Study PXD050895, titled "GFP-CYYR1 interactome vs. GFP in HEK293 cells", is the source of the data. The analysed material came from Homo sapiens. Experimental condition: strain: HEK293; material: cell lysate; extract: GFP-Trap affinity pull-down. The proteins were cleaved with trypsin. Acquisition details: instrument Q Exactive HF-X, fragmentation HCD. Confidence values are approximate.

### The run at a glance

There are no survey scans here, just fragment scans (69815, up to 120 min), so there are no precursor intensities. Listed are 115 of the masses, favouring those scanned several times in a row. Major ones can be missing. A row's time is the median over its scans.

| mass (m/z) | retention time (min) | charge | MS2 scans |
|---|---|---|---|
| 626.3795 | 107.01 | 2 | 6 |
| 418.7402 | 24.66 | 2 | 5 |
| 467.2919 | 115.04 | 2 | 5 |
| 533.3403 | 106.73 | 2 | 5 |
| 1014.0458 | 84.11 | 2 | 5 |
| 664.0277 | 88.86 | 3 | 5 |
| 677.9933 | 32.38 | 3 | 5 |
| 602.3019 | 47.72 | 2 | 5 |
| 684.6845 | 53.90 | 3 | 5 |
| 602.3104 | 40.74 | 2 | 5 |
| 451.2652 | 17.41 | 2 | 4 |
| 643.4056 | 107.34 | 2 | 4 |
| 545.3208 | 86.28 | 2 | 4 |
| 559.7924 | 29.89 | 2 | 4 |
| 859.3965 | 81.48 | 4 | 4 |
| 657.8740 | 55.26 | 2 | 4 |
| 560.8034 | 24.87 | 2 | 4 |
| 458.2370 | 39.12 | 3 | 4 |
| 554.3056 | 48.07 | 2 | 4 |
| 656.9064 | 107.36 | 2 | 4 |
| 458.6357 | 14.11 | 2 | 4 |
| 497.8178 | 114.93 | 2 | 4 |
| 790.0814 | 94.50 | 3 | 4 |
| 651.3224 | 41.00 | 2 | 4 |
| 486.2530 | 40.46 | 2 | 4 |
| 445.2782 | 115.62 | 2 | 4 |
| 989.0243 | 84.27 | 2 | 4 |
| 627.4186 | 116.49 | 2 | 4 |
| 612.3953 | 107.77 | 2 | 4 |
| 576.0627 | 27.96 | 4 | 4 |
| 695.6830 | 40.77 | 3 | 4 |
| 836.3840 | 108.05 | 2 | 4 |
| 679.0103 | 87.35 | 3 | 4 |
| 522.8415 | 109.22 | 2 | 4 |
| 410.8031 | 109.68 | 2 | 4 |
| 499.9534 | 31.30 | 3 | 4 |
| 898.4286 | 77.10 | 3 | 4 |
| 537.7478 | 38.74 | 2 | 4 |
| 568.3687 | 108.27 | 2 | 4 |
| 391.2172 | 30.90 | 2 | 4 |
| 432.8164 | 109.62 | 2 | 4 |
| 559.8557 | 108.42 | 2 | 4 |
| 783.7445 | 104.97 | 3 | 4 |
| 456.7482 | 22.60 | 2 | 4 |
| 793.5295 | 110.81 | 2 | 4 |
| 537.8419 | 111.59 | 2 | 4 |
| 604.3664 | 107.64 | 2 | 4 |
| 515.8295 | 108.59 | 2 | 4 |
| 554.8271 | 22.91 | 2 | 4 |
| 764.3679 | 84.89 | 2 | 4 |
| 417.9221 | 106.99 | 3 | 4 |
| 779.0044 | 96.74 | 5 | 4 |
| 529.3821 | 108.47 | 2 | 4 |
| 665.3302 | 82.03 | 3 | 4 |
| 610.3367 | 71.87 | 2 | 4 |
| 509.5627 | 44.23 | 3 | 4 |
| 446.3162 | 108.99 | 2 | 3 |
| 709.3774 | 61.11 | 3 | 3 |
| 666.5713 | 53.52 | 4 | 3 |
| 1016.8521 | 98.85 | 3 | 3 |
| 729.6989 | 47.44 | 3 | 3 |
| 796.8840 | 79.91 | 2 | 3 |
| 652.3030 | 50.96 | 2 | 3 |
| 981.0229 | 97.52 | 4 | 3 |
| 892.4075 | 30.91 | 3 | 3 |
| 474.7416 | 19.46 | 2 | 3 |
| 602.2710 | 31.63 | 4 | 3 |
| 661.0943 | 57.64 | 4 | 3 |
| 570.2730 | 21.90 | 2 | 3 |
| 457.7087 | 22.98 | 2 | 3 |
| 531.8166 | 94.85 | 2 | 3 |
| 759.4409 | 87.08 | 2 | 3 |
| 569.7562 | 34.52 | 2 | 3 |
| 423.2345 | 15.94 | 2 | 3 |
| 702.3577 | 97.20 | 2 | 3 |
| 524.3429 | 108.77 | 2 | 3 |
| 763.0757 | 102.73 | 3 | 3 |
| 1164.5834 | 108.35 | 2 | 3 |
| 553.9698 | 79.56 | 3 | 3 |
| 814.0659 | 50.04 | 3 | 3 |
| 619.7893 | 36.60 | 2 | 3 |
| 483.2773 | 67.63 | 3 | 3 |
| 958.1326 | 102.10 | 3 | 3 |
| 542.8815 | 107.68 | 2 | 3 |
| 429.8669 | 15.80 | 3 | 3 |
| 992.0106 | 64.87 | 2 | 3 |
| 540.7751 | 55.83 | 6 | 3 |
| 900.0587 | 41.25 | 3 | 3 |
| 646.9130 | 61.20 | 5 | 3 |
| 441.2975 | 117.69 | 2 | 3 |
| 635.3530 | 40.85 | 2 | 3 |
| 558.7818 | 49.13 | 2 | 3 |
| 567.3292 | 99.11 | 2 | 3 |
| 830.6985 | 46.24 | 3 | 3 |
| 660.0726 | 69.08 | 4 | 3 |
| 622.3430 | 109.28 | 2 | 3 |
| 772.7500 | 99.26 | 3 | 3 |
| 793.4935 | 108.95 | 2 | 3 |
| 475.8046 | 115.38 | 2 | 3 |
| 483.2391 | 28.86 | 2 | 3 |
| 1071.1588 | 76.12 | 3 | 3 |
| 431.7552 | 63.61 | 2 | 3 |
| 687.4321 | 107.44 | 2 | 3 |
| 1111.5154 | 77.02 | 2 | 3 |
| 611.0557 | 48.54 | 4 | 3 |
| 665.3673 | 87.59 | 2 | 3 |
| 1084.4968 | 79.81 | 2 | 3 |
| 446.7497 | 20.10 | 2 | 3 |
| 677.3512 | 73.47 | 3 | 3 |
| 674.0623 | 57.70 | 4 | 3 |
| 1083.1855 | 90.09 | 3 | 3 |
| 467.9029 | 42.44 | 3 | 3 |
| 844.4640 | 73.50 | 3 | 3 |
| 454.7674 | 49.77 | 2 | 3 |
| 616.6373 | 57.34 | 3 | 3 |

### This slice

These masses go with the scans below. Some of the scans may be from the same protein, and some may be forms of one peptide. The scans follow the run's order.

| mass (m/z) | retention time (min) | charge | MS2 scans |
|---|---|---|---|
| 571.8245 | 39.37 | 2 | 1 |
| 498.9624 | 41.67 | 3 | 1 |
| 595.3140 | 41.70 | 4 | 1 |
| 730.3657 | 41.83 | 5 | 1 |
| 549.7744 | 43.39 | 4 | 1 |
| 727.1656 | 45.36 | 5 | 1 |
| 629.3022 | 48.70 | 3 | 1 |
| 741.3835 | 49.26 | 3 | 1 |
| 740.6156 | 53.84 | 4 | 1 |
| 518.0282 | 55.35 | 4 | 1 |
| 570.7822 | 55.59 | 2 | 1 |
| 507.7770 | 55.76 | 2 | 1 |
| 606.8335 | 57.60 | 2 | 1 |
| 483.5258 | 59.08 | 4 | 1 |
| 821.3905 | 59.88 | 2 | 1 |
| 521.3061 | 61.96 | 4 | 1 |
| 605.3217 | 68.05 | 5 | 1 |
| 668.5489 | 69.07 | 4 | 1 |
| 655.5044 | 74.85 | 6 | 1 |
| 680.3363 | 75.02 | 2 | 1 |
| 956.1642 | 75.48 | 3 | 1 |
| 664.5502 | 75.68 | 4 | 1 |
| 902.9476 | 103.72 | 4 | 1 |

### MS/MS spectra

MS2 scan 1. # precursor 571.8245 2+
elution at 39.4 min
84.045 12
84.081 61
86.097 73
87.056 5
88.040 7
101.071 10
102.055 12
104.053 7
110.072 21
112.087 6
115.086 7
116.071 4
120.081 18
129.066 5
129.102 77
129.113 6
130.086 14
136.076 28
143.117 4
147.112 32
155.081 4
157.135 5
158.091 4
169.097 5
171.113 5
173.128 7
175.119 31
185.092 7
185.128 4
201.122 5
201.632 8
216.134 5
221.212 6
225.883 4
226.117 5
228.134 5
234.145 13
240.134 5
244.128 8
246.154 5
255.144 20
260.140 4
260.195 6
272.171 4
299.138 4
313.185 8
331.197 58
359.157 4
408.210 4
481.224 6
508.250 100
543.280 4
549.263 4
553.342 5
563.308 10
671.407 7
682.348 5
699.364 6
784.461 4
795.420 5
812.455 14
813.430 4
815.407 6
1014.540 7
Suggested sequence: KDDINLLPSK - confident
Interpreted peaks:
| m/z | ion |
|---|---|
| 84.081 | imm(K-NH3) |
| 86.097 | imm(L/I) |
| 87.056 | imm(N) |
| 88.040 | imm(D) |
| 129.102 | y1-H2O |
| 130.086 | y1-NH3 |
| 147.112 | y1 |
| 216.134 | a2 |
| 226.117 | b2-H2O |
| 234.145 | y2 |
| 244.128 | b2 |
| 313.185 | y3-H2O |
| 331.197 | y3 |
| 359.157 | b3 |
| 563.308 | precursor-NH3 2+ |
| 671.407 | y6 |
| 682.348 | b6-NH3 |
| 699.364 | b6 |
| 795.420 | b7-NH3 |
| 812.455 | b7 |
| 1014.540 | y9 |

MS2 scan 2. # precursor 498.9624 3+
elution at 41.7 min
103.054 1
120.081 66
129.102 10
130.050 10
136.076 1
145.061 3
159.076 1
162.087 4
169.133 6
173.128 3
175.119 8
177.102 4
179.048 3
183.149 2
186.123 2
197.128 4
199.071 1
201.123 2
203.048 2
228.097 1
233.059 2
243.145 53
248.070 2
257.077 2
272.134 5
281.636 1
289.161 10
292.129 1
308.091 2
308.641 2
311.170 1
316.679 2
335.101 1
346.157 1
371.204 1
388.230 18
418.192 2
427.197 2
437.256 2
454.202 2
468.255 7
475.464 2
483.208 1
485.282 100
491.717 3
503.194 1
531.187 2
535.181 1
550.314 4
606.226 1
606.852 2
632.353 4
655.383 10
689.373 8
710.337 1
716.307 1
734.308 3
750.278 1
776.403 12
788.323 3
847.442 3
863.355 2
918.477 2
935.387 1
Suggested sequence: GKPLALVEEIRNR - probable
Interpreted peaks:
| m/z | ion |
|---|---|
| 175.119 | y1 |
| 186.123 | b2 |
| 272.134 | y2-NH3 |
| 289.161 | y2 |
| 437.256 | y11 3+ |
| 550.314 | y9 2+ |
| 606.852 | y10 2+ |
| 655.383 | y11 2+ |

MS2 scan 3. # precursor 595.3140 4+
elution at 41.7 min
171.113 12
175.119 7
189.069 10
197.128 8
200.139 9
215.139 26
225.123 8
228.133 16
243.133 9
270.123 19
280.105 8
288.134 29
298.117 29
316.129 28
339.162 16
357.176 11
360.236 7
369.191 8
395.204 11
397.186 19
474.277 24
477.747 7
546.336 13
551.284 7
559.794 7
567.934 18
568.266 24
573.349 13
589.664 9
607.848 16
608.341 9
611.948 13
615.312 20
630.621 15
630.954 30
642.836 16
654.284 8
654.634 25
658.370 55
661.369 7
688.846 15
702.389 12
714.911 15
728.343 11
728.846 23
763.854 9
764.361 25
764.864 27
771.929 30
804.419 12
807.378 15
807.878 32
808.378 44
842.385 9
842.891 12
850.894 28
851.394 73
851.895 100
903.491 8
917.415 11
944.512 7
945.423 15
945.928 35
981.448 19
Suggested sequence: RAQLAHYNFQFVVGQKEQSK - probable
Interpreted peaks:
| m/z | ion |
|---|---|
| 477.747 | b8 2+ |
| 551.284 | b9 2+ |
| 615.312 | b10 2+ |
| 688.846 | b11 2+ |
| 804.419 | y7 |
| 903.491 | y8 |
| 944.512 | b16 2+ |
Probably co-isolated: ELNITAAKEIEVGGGRK (3+), giving b2 243.133, b3 357.176, y3 360.236, y5 474.277, y6 573.349, y7 702.389

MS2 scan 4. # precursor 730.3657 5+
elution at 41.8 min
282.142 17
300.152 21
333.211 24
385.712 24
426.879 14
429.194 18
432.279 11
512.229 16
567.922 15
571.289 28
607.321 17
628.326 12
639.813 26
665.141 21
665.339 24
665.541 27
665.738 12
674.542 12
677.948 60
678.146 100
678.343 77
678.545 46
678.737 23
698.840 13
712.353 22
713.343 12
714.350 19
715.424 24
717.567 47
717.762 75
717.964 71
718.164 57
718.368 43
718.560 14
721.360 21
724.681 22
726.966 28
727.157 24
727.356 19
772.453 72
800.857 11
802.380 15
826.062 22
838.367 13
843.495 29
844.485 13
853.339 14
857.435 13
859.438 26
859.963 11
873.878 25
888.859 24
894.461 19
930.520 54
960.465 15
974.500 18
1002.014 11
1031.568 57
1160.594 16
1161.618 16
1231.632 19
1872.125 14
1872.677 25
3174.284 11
Suggested sequence: FDPLLRDSPGRPVPVATETSSM[Oxidation]HGANETPSGRPR - possible
Interpreted peaks:
| m/z | ion |
|---|---|
| 385.712 | y7 2+ |
| 426.879 | y12 3+ |
| 571.289 | y11 2+ |
| 639.813 | y12 2+ |
| 713.343 | y13 2+ |
| 726.966 | precursor-NH3 5+ |
| 857.435 | b7 |
| 974.500 | b18 2+ |
Probably co-isolated: EVAETSAGPSVVSVK (2+), giving b3 300.152, y3 333.211, b4 429.194, y4 432.279, y7 715.424, y8 772.453, y10 930.520, y11 1031.568

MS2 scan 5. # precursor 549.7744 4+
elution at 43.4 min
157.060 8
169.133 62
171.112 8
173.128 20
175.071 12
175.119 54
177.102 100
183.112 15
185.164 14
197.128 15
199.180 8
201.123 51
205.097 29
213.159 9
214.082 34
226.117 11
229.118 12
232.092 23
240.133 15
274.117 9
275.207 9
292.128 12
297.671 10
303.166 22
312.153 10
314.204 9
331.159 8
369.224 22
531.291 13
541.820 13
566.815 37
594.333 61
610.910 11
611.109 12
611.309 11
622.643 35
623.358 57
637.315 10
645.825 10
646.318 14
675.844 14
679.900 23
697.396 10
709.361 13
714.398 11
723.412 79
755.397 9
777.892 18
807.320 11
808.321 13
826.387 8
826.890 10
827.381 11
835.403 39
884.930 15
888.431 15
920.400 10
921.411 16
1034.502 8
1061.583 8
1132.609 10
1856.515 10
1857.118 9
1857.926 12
Suggested sequence: SSGVPVDGFYTEEVRQGGRR - probable
Interpreted peaks:
| m/z | ion |
|---|---|
| 157.060 | b2-H2O |
| 175.071 | b2 |
| 175.119 | y1 |
| 214.082 | b3-H2O |
| 232.092 | b3 |
| 303.166 | a4 |
| 312.153 | internal PVD |
| 331.159 | b4 |
| 622.643 | y16 3+ |
| 675.844 | y11 2+ |
| 777.892 | y13 2+ |
| 826.387 | y14-H2O 2+ |
| 826.890 | y14-NH3 2+ |
| 835.403 | y14 2+ |
| 884.930 | y15 2+ |

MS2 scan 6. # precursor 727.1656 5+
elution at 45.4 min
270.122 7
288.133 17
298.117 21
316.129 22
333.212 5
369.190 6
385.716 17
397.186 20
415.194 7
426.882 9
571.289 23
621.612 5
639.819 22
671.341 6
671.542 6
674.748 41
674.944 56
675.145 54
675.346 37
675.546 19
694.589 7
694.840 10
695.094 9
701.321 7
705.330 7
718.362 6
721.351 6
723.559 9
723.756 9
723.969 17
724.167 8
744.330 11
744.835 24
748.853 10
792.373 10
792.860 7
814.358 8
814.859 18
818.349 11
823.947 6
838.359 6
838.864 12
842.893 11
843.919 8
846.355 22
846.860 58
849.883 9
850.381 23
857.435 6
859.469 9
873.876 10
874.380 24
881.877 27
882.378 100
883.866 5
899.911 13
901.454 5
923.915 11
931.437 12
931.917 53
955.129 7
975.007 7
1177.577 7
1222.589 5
Suggested sequence: FDPLLRDSPGRPVPVATETSSMHGANETPSGRPR - probable
Interpreted peaks:
| m/z | ion |
|---|---|
| 385.716 | y7 2+ |
| 426.882 | y12 3+ |
| 571.289 | y11 2+ |
| 639.819 | y12 2+ |
| 674.748 | y32 5+ |
| 674.944 | y32 5+ M+1 |
| 675.145 | y32 5+ M+2 |
| 675.346 | y32 5+ M+3 |
| 705.330 | y13 2+ |
| 723.559 | precursor-H2O 5+ |
| 723.756 | precursor-NH3 5+ |
| 748.853 | y14 2+ |
| 792.373 | y15 2+ |
| 823.947 | b15 2+ |
| 842.893 | y16 2+ |
| 857.435 | b7 |
| 859.469 | b16 2+ |
| 1177.577 | b22 2+ |

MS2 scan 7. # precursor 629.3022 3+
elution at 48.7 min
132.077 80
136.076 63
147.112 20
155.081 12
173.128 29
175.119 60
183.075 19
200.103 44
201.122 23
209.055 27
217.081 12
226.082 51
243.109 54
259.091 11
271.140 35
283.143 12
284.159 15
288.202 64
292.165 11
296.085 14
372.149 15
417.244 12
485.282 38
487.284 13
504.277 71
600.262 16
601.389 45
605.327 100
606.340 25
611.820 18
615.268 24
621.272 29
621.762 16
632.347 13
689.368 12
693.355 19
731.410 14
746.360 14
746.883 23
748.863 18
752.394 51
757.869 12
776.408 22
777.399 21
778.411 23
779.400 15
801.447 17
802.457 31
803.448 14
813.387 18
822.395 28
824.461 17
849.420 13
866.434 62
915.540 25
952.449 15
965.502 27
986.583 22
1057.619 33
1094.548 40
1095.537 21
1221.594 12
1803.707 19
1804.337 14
Suggested sequence: NQEEYKEVNFTSELR - confident
Interpreted peaks:
| m/z | ion |
|---|---|
| 136.076 | imm(Y) |
| 175.119 | y1 |
| 217.081 | internal SE |
| 226.082 | b2-NH3 |
| 243.109 | b2 |
| 259.091 | internal EE |
| 288.202 | y2 |
| 292.165 | internal YK |
| 372.149 | b3 |
| 417.244 | y3 |
| 504.277 | y4 |
| 605.327 | y5 |
| 611.820 | y10 2+ |
| 693.355 | y11 2+ |
| 748.863 | y12-H2O 2+ |
| 752.394 | y6 |
| 757.869 | y12 2+ |
| 813.387 | y13-H2O 2+ |
| 822.395 | y13 2+ |
| 849.420 | y7-NH3 |
| 866.434 | y7 |
| 965.502 | y8 |
| 1094.548 | y9 |

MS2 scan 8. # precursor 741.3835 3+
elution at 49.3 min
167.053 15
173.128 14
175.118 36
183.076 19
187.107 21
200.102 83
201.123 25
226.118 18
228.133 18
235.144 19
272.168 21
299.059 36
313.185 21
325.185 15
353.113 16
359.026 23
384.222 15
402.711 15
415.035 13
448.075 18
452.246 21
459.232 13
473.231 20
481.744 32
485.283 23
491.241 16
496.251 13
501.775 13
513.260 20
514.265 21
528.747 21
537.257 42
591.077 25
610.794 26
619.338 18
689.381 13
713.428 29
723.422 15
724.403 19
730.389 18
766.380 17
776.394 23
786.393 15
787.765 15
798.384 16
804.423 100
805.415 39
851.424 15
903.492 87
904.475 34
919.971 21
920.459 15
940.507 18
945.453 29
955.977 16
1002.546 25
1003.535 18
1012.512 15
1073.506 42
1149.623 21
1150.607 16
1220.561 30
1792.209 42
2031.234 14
Against scan 3, the neutral mass is about 156.10 Da lighter. Shared peaks include that scan's y7 and y8. Moved by the same mass, divided by the ion's charge: scan 3's b9 2+ to 473.231 (b8 2+ here), b10 2+ to 537.257 (b9 2+ here), b11 2+ to 610.794 (b10 2+ here).
Suggested sequence: AQLAHYNFQFVVGQKEQSK - confident
Interpreted peaks:
| m/z | ion |
|---|---|
| 183.076 | b2-NH3 |
| 200.102 | b2 |
| 313.185 | b3 |
| 384.222 | b4 |
| 402.711 | y7 2+ |
| 452.246 | y8 2+ |
| 473.231 | b8 2+ |
| 491.241 | y4 |
| 501.775 | y9 2+ |
| 528.747 | b9-NH3 2+ |
| 537.257 | b9 2+ |
| 610.794 | b10 2+ |
| 619.338 | y5 |
| 786.393 | y7-H2O |
| 798.384 | b7 |
| 804.423 | y7 |
| 851.424 | y14 2+ |
| 903.492 | y8 |
| 919.971 | y15 2+ |
| 945.453 | b8 |
| 1002.546 | y9 |
| 1073.506 | b9 |
| 1149.623 | y10 |
| 1220.561 | b10 |

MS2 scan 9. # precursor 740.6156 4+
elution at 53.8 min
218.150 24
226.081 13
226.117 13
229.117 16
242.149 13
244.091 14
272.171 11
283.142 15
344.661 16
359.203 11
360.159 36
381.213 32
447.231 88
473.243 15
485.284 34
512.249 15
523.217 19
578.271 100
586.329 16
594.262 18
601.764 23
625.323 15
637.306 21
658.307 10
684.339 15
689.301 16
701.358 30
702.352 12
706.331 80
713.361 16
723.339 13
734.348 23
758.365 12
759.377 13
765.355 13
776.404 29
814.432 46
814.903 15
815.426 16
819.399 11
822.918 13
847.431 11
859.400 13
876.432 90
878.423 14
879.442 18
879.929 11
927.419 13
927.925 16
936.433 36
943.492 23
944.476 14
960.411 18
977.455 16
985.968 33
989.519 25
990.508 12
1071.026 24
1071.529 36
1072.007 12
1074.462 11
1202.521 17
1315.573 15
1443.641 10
Suggested sequence: ENPRNFSDNQLQEGKNVIGLQMGTNR - confident
Interpreted peaks:
| m/z | ion |
|---|---|
| 226.081 | b2-H2O |
| 242.149 | internal QL |
| 244.091 | b2 |
| 344.661 | y6-H2O 2+ |
| 447.231 | y4 |
| 578.271 | y5 |
| 594.262 | b5-NH3 |
| 601.764 | b10 2+ |
| 658.307 | b11 2+ |
| 689.301 | y6-NH3 |
| 706.331 | y6 |
| 758.365 | b6 |
| 819.399 | y7 |
| 822.918 | y15 2+ |
| 859.400 | y8-NH3 |
| 876.432 | y8 |
| 927.419 | b16-H2O 2+ |
| 927.925 | b16-NH3 2+ |
| 936.433 | b16 2+ |
| 943.492 | y17 2+ |
| 960.411 | b8 |
| 977.455 | b17-NH3 2+ |
| 985.968 | b17 2+ |
| 989.519 | y9 |
| 1071.026 | b19 2+ |
| 1071.529 | b19 2+ M+1 |
| 1074.462 | b9 |
| 1202.521 | b10 |
| 1443.641 | b12 |

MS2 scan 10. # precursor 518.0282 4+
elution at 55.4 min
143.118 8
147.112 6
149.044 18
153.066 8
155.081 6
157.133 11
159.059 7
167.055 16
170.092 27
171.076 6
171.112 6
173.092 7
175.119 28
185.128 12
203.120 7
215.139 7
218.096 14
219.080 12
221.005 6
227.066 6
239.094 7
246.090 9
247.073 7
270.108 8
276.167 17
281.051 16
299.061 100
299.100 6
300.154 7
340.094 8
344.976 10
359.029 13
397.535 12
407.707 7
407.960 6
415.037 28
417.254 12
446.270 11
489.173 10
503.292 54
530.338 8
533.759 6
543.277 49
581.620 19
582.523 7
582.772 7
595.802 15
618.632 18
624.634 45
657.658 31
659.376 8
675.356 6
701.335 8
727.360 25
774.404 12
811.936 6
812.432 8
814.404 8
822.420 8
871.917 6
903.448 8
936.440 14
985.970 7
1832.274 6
Suggested sequence: LADFGALHRAEASGGLGGLTR - probable
Interpreted peaks:
| m/z | ion |
|---|---|
| 157.133 | a2 |
| 175.119 | y1 |
| 185.128 | b2 |
| 276.167 | y2 |
| 300.154 | b3 |
| 446.270 | y4 |
| 503.292 | y5 |
| 727.360 | b15 2+ |
| 811.936 | y17 2+ |
| 812.432 | y17 2+ M+1 |

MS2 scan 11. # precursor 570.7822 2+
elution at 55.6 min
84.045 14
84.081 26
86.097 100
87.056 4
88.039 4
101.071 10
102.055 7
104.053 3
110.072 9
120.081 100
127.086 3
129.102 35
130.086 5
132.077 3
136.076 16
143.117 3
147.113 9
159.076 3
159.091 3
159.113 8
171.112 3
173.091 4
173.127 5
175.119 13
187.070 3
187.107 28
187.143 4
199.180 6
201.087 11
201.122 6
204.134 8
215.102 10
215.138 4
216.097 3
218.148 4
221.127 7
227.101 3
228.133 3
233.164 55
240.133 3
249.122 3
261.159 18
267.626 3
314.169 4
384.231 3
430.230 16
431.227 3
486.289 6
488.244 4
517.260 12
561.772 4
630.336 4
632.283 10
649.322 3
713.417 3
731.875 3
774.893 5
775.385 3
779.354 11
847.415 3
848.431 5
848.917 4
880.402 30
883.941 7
Suggested sequence: FLTFDSPEGK - confident
Interpreted peaks:
| m/z | ion |
|---|---|
| 84.045 | imm(E-H2O) |
| 84.081 | imm(K-NH3) |
| 86.097 | imm(L/I) |
| 88.039 | imm(D) |
| 102.055 | imm(E) |
| 120.081 | imm(F) |
| 129.102 | y1-H2O |
| 130.086 | y1-NH3 |
| 147.113 | y1 |
| 159.076 | internal EG-CO |
| 187.070 | internal EG |
| 187.107 | y2-NH3 |
| 187.143 | internal LT-CO |
| 204.134 | y2 |
| 215.138 | internal LT |
| 221.127 | internal TF-CO |
| 227.101 | internal PE |
| 233.164 | a2 |
| 249.122 | internal TF |
| 261.159 | b2 |
| 430.230 | y4 |
| 488.244 | y9-H2O 2+ |
| 517.260 | y5 |
| 561.772 | precursor-H2O 2+ |
| 632.283 | y6 |
| 779.354 | y7 |
| 880.402 | y8 |

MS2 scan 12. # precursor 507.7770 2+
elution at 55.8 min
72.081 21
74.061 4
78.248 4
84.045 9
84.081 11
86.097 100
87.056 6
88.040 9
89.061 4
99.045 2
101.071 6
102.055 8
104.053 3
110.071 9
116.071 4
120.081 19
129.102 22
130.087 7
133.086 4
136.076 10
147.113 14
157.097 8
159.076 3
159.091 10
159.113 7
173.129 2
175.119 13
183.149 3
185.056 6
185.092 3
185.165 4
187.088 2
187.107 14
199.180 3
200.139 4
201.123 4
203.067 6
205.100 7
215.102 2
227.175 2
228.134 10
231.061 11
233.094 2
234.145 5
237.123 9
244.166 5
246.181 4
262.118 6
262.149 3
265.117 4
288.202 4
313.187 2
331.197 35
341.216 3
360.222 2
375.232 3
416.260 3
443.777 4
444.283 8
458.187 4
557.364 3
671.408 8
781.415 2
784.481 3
Relative to scan 1, the neutral mass is about 128.09 Da lighter. Recurring here: scan 1's y1, y2, y3 and y6. Moved by the same mass: that scan's b3 to 231.061 (b2 here).
Suggested sequence: DDINLLPSK - confident
Interpreted peaks:
| m/z | ion |
|---|---|
| 84.081 | imm(K-NH3) |
| 86.097 | imm(L/I) |
| 87.056 | imm(N) |
| 88.040 | a1 |
| 129.102 | y1-H2O |
| 130.087 | y1-NH3 |
| 147.113 | y1 |
| 157.097 | internal PS-CO |
| 185.092 | internal PS |
| 199.180 | internal LL-CO |
| 200.139 | internal IN-CO |
| 203.067 | a2 |
| 227.175 | internal LL |
| 228.134 | internal IN |
| 231.061 | b2 |
| 234.145 | y2 |
| 313.187 | y3-H2O |
| 331.197 | y3 |
| 341.216 | internal INL |
| 444.283 | y4 |
| 458.187 | b4 |
| 557.364 | y5 |
| 671.408 | y6 |
| 781.415 | b7 |
| 784.481 | y7 |

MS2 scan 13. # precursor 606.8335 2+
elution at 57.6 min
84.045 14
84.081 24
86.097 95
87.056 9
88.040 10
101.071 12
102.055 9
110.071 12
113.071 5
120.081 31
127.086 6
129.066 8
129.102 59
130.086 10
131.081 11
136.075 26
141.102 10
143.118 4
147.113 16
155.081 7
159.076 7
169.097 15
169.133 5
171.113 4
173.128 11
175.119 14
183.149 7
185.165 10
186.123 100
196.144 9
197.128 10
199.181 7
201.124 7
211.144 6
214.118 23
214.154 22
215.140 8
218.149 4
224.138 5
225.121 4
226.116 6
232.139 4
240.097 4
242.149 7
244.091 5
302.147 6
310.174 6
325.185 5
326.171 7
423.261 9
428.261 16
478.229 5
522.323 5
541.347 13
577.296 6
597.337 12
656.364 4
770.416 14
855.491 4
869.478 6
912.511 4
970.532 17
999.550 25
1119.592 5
Suggested sequence: NVSGGYLVLYK - confident
Interpreted peaks:
| m/z | ion |
|---|---|
| 84.081 | imm(K-NH3) |
| 86.097 | imm(L/I) |
| 87.056 | a1 |
| 129.102 | y1-H2O |
| 130.086 | y1-NH3 |
| 136.075 | imm(Y) |
| 147.113 | y1 |
| 186.123 | a2 |
| 214.118 | b2 |
| 310.174 | y2 |
| 423.261 | y3 |
| 428.261 | y7 2+ |
| 522.323 | y4 |
| 855.491 | y7 |
| 912.511 | y8 |
| 999.550 | y9 |

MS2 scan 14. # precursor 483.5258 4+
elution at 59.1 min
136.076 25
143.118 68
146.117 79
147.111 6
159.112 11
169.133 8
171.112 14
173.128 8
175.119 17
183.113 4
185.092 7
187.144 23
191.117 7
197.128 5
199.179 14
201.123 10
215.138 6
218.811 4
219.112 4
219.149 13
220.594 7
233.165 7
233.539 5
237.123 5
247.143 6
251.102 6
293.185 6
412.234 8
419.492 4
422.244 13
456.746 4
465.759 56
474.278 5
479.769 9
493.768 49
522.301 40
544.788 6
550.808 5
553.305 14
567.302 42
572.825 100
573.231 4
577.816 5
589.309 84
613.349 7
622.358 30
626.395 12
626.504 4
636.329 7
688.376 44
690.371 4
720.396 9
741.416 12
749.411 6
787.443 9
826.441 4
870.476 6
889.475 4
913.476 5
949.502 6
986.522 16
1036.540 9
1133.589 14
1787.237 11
Suggested sequence: RIGFDVVTLSGTRGPLSR - probable
Interpreted peaks:
| m/z | ion |
|---|---|
| 143.118 | internal IG-CO |
| 171.112 | internal IG |
| 173.128 | internal VT-CO |
| 175.119 | y1 |
| 183.113 | internal VT-H2O |
| 187.144 | internal TL-CO |
| 197.128 | internal TL-H2O |
| 201.123 | internal VT |
| 215.138 | internal TL |
| 422.244 | y8 2+ |
| 465.759 | y9 2+ |
| 474.278 | b4 |
| 522.301 | y10 2+ |
| 572.825 | y11 2+ |
| 589.309 | b5 |
| 613.349 | y12-H2O 2+ |
| 622.358 | y12 2+ |
| 688.376 | b6 |
| 720.396 | y14-H2O 2+ |
| 787.443 | b7 |
| 870.476 | b8-H2O |
| 913.476 | y9-NH3 |

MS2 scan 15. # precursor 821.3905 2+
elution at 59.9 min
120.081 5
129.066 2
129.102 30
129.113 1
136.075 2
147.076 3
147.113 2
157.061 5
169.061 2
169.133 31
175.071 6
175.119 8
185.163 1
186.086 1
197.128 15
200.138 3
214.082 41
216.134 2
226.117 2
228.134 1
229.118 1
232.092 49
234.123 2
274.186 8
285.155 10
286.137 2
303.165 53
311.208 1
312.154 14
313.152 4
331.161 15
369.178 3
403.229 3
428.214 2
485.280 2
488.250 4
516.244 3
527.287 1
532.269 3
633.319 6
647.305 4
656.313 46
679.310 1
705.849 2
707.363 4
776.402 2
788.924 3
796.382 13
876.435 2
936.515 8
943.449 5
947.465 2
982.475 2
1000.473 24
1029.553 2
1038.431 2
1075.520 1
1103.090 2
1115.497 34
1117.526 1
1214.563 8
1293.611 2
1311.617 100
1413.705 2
Against scan 5, this peptide measures about 554.30 Da lighter. The peaks in common include scan 5's b2, b3, b4 and y1.
Suggested sequence: SSGVPVDGFYTEEVR - confident
Interpreted peaks:
| m/z | ion |
|---|---|
| 120.081 | imm(F) |
| 129.113 | imm(R) |
| 136.075 | imm(Y) |
| 147.076 | a2 |
| 157.061 | b2-H2O |
| 169.133 | internal VP-CO |
| 175.071 | b2 |
| 175.119 | y1 |
| 197.128 | internal VP |
| 214.082 | b3-H2O |
| 229.118 | internal EV |
| 232.092 | b3 |
| 274.186 | y2 |
| 303.165 | a4 |
| 312.154 | internal PVD |
| 313.152 | b4-H2O |
| 331.161 | b4 |
| 369.178 | internal PVDG |
| 403.229 | y3 |
| 428.214 | b5 |
| 516.244 | internal PVDGF |
| 527.287 | b6 |
| 532.269 | y4 |
| 633.319 | y5 |
| 647.305 | y11-H2O 2+ |
| 656.313 | y11 2+ |
| 679.310 | internal PVDGFY |
| 705.849 | y12 2+ |
| 796.382 | y6 |
| 943.449 | y7 |
| 1000.473 | y8 |
| 1115.497 | y9 |
| 1214.563 | y10 |
| 1293.611 | y11-H2O |
| 1311.617 | y11 |

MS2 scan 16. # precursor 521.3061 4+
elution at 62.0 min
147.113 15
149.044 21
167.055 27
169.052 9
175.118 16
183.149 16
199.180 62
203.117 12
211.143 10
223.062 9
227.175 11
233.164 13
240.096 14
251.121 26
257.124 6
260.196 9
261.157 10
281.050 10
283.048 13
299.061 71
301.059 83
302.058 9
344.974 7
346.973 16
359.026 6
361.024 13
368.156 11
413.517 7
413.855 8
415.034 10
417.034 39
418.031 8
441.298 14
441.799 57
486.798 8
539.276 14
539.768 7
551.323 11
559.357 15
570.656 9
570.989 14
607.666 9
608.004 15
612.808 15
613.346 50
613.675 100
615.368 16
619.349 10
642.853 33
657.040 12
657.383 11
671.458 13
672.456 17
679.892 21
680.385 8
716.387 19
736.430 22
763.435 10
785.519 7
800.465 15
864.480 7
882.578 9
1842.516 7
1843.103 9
Suggested sequence: LIQQQLEKELNTLRVTR - confident
Interpreted peaks:
| m/z | ion |
|---|---|
| 175.118 | y1 |
| 199.180 | a2 |
| 227.175 | b2 |
| 486.798 | y8 2+ |
| 551.323 | y9 2+ |
| 615.368 | y10 2+ |
| 619.349 | y15 3+ |
| 657.040 | y16 3+ |
| 679.892 | y11 2+ |
| 736.430 | y12 2+ |
| 800.465 | y13 2+ |
| 864.480 | y14 2+ |

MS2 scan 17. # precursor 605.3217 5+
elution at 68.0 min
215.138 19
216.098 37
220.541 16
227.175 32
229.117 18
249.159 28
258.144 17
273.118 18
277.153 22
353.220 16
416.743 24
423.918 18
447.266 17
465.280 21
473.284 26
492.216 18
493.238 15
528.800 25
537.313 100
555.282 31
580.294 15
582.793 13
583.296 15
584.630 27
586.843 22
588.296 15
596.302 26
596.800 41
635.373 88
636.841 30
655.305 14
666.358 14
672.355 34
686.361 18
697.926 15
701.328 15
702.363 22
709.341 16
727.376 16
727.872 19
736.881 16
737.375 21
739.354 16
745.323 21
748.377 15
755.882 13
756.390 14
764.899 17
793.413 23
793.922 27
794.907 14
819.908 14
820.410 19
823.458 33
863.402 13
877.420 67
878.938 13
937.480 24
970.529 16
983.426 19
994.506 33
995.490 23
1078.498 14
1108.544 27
Suggested sequence: LYVELHRGEELGGGQDPVQLLSGFPRR - probable
Interpreted peaks:
| m/z | ion |
|---|---|
| 249.159 | a2 |
| 258.144 | internal LSG |
| 277.153 | b2 |
| 416.743 | y7 2+ |
| 423.918 | y11 3+ |
| 473.284 | y8 2+ |
| 528.800 | y9-NH3 2+ |
| 537.313 | y9 2+ |
| 586.843 | y10 2+ |
| 635.373 | y11 2+ |
| 702.363 | y6-NH3 |
| 727.376 | b13 2+ |
| 727.872 | b13 2+ M+1 |
| 755.882 | b14 2+ |
| 756.390 | b14 2+ M+1 |
| 819.908 | b15 2+ |
| 820.410 | b15 2+ M+1 |
| 877.420 | b16 2+ |

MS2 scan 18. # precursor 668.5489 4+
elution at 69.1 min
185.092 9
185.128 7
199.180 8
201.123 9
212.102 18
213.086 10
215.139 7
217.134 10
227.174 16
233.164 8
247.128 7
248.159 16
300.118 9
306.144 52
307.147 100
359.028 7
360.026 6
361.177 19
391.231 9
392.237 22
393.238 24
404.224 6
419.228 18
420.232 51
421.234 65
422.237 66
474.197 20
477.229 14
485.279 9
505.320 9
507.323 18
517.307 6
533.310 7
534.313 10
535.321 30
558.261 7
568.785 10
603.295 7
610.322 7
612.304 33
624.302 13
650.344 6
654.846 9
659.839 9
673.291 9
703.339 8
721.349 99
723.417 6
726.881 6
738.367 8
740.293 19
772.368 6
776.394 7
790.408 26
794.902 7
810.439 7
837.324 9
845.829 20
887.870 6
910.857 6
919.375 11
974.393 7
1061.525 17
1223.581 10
Suggested sequence: GSYHLDWDKM[Oxidation]DDPNFIPFGGDTK - probable
Interpreted peaks:
| m/z | ion |
|---|---|
| 248.159 | y2 |
| 361.177 | y7 2+ |
| 474.197 | internal DPNF |
| 477.229 | y5 |
| 558.261 | b5 |
| 624.302 | y6 |
| 673.291 | b6 |
| 703.339 | y7-H2O |
| 721.349 | y7 |
| 740.293 | b12 2+ |
| 837.324 | b14-NH3 2+ |
| 845.829 | b14 2+ |
| 910.857 | b15-NH3 2+ |
| 919.375 | b15 2+ |
| 974.393 | b8 |

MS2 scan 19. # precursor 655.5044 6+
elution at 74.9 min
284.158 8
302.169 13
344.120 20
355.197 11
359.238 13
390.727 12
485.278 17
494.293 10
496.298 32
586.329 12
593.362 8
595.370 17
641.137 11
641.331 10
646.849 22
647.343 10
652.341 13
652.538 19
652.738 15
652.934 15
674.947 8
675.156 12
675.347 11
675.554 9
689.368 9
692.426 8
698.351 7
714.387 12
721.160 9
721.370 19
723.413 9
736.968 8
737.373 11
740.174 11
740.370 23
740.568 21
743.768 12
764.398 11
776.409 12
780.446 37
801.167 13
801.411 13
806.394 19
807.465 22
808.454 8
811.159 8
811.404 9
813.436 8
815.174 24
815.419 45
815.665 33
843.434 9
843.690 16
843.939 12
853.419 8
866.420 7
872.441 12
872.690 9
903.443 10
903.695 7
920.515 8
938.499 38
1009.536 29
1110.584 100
Suggested sequence: TLNNDLGPNWRDKLEYFEERPFAAASIGQVHLAR - possible
Interpreted peaks:
| m/z | ion |
|---|---|
| 359.238 | y3 |
| 390.727 | y7 2+ |
| 496.298 | y4 |
| 595.370 | y5 |
| 641.331 | b11 2+ |
| 721.370 | y19 3+ |
| 723.413 | y6 |
| 764.398 | y20 3+ |
| 780.446 | y7 |
Probably co-isolated: TVTAMDVVYALK (2+), giving b3 302.169, y4 494.293, y5 593.362, y7 807.465, y8 938.499, y9 1009.536, y10 1110.584

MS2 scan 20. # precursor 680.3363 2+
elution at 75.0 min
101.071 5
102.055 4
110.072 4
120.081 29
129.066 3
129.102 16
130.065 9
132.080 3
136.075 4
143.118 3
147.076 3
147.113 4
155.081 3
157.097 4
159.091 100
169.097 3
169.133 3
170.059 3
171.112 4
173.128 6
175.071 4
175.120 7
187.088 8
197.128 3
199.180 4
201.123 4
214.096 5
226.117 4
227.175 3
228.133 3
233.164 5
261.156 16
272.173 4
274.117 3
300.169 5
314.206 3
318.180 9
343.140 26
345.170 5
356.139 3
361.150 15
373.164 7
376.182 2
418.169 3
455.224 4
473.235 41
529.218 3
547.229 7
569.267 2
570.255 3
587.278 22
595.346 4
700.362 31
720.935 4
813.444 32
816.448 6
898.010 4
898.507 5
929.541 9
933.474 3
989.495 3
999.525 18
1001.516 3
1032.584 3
Suggested sequence: SSWWIINPDGGK - confident
Interpreted peaks:
| m/z | ion |
|---|---|
| 129.102 | y1-H2O |
| 147.076 | a2 |
| 147.113 | y1 |
| 159.091 | imm(W) |
| 175.071 | b2 |
| 199.180 | internal II-CO |
| 227.175 | internal II |
| 228.133 | internal IN |
| 261.156 | y3 |
| 272.173 | internal WI-CO |
| 274.117 | internal SW |
| 300.169 | internal WI |
| 343.140 | b3-H2O |
| 345.170 | internal WW-CO |
| 361.150 | b3 |
| 373.164 | internal WW |
| 376.182 | y4 |
| 455.224 | y5-H2O |
| 473.235 | y5 |
| 529.218 | b4-H2O |
| 547.229 | b4 |
| 569.267 | y6-H2O |
| 570.255 | y6-NH3 |
| 587.278 | y6 |
| 700.362 | y7 |
| 813.444 | y8 |
| 999.525 | y9 |

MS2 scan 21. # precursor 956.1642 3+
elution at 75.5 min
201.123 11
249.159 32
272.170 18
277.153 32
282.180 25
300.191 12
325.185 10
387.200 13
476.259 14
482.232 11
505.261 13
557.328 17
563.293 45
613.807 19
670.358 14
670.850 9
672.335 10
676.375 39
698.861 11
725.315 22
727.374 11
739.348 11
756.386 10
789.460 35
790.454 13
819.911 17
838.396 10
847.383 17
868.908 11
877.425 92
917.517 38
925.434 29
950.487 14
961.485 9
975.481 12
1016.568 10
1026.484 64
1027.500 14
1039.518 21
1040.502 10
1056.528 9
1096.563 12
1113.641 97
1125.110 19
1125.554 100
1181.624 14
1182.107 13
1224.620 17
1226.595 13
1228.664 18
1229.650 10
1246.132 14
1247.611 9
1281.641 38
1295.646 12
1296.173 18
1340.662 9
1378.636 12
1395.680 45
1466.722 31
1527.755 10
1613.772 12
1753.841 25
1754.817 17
Relative to scan 17, the neutral mass is about 156.10 Da lighter. Recurring here: that scan's b2, b13 2+, b15 2+ and b16 2+. Moved by the same mass, divided by the ion's charge: that scan's y11 2+ to 557.328 (y10 2+ here).
Suggested sequence: LYVELHRGEELGGGQDPVQLLSGFPR - confident
Interpreted peaks:
| m/z | ion |
|---|---|
| 249.159 | a2 |
| 272.170 | y2 |
| 277.153 | b2 |
| 325.185 | internal PVQ |
| 476.259 | y4 |
| 505.261 | b4 |
| 557.328 | y10 2+ |
| 563.293 | y5 |
| 613.807 | b10 2+ |
| 670.358 | b11 2+ |
| 676.375 | y6 |
| 698.861 | b12 2+ |
| 727.374 | b13 2+ |
| 789.460 | y7 |
| 819.911 | b15 2+ |
| 868.908 | b16-NH3 2+ |
| 877.425 | b16 2+ |
| 917.517 | y8 |
| 950.487 | precursor-NH3 3+ |
| 975.481 | b18 2+ |
| 1039.518 | b19 2+ |
| 1056.528 | y20 2+ |
| 1113.641 | y10 |
| 1181.624 | y22 2+ |
| 1224.620 | b23 2+ |
| 1226.595 | b10 |
| 1228.664 | y11 |
| 1246.132 | y23 2+ |
| 1295.646 | y24 2+ |
| 1753.841 | b16 |
Probably co-isolated: LSVFANGVVTSIQDRYGS (2+), giving b2 201.123, b3 300.191, y4 482.232, y6 725.315, y7 838.396, y8 925.434, y9 1026.484, y10 1125.554, y12 1281.641, y13 1395.680, y14 1466.722

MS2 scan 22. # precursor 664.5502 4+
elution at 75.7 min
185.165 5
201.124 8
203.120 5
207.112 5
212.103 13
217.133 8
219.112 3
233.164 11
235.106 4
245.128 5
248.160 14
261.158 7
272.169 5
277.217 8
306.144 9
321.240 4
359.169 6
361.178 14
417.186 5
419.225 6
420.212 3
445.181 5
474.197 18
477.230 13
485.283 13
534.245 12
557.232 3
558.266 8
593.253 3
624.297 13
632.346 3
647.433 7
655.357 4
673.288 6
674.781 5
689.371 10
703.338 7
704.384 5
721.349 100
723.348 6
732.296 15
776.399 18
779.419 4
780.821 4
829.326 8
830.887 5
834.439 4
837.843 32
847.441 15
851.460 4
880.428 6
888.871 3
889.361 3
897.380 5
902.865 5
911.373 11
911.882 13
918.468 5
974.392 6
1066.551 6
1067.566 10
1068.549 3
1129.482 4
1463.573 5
Compared with scan 18, the neutral mass is about 15.99 Da lighter. The peaks in common include that scan's b5, b6, b8, y2, y5, y6, y7 and y7 2+. Moved by the same mass, divided by the ion's charge: that scan's b12 2+ to 732.296, b14 2+ to 837.843, b15 2+ to 911.373.
Suggested sequence: GSYHLDWDKMDDPNFIPFGGDTK - confident
Interpreted peaks:
| m/z | ion |
|---|---|
| 212.103 | internal PN |
| 217.133 | internal PF-CO |
| 233.164 | internal FI-CO |
| 245.128 | internal PF |
| 248.160 | y2 |
| 261.158 | internal FI |
| 359.169 | internal PNF |
| 361.178 | y7 2+ |
| 417.186 | a4 |
| 420.212 | y4 |
| 445.181 | b4 |
| 474.197 | internal DPNF |
| 477.230 | y5 |
| 558.266 | b5 |
| 624.297 | y6 |
| 673.288 | b6 |
| 674.781 | b11 2+ |
| 703.338 | y7-H2O |
| 721.349 | y7 |
| 732.296 | b12 2+ |
| 780.821 | b13 2+ |
| 829.326 | b14-NH3 2+ |
| 834.439 | y8 |
| 837.843 | b14 2+ |
| 902.865 | b15-NH3 2+ |
| 911.373 | b15 2+ |
| 911.882 | b15 2+ M+1 |
| 974.392 | b8 |
| 1463.573 | b12 |

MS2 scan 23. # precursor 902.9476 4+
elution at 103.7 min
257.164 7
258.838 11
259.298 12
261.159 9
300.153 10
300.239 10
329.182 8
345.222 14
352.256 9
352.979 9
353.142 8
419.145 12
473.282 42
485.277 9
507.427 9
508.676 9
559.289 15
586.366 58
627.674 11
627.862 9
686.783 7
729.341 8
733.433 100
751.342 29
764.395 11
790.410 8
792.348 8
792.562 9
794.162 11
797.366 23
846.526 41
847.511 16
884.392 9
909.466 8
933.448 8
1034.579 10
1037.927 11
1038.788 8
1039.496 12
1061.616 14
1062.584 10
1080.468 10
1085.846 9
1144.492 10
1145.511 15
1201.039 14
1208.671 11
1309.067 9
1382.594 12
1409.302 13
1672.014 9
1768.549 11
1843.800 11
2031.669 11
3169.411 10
Suggested sequence: unidentified

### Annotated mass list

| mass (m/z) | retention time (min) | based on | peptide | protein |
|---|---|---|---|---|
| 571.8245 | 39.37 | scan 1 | KDDINLLPSK | TPX2 |
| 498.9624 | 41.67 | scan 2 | GKPLALVEEIRNR | NTPCR |
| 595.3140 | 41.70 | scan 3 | RAQLAHYNFQFVVGQKEQSK | TARS2 |
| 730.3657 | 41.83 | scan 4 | FDPLLRDSPGRPVPVATETSSM[Oxidation]HGANETPSGRPR (uncertain) | TACC3, if the peptide is right |
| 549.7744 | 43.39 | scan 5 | SSGVPVDGFYTEEVRQGGRR | NTPCR |
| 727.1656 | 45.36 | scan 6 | FDPLLRDSPGRPVPVATETSSMHGANETPSGRPR | TACC3 |
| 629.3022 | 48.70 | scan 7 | NQEEYKEVNFTSELR | TPX2 |
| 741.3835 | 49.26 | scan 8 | AQLAHYNFQFVVGQKEQSK | TARS2 |
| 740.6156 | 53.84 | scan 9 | ENPRNFSDNQLQEGKNVIGLQMGTNR | TAGLN2 |
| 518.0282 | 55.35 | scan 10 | LADFGALHRAEASGGLGGLTR | TARS2 |
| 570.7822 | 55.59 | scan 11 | FLTFDSPEGK | TARS2 |
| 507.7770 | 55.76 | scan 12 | DDINLLPSK | TPX2 |
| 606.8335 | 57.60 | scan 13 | NVSGGYLVLYK | BIRC6 |
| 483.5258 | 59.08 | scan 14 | RIGFDVVTLSGTRGPLSR | NTPCR |
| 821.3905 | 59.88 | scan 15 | SSGVPVDGFYTEEVR | NTPCR |
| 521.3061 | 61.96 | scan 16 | LIQQQLEKELNTLRVTR | SRPRB |
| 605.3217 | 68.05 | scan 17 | LYVELHRGEELGGGQDPVQLLSGFPRR | UBXN1 |
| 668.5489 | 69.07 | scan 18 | GSYHLDWDKM[Oxidation]DDPNFIPFGGDTK | TACC3 |
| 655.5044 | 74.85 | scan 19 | TLNNDLGPNWRDKLEYFEERPFAAASIGQVHLAR (uncertain) | COQ8A, if the peptide is right |
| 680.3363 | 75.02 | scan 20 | SSWWIINPDGGK | FOXO3 |
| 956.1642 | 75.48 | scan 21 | LYVELHRGEELGGGQDPVQLLSGFPR | UBXN1 |
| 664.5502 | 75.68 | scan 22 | GSYHLDWDKMDDPNFIPFGGDTK | TACC3 |
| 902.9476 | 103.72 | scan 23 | unknown | - |

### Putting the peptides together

- Scans 1, 7 and 12: 3 peptides of Targeting protein for Xklp2 (TPX2, Q9ULW0). These scans cover residues 274-288 and 348-357 of its 747 residues.
- Scans 2, 5, 14 and 15: 4 peptides of Cancer-related nucleoside-triphosphatase (NTPCR, Q9BSD7). These scans cover residues 28-64 and 149-161 of its 190 residues.
- Scans 3, 8, 10 and 11: 4 peptides of Threonine--tRNA ligase, mitochondrial (TARS2, Q9BW92). These scans cover residues 119-128, 430-450 and 659-678 of its 718 residues.
- Scans 6, 18 and 22: 2 peptides of Transforming acidic coiled-coil-containing protein 3 (TACC3, Q9Y6A5). These scans cover residues 401-423 and 563-596 of its 838 residues. Scan 4 may belong here too.
- Scans 17 and 21: 2 peptides of UBX domain-containing protein 1 (UBXN1, Q04323). These scans cover residues 241-267 of its 297 residues.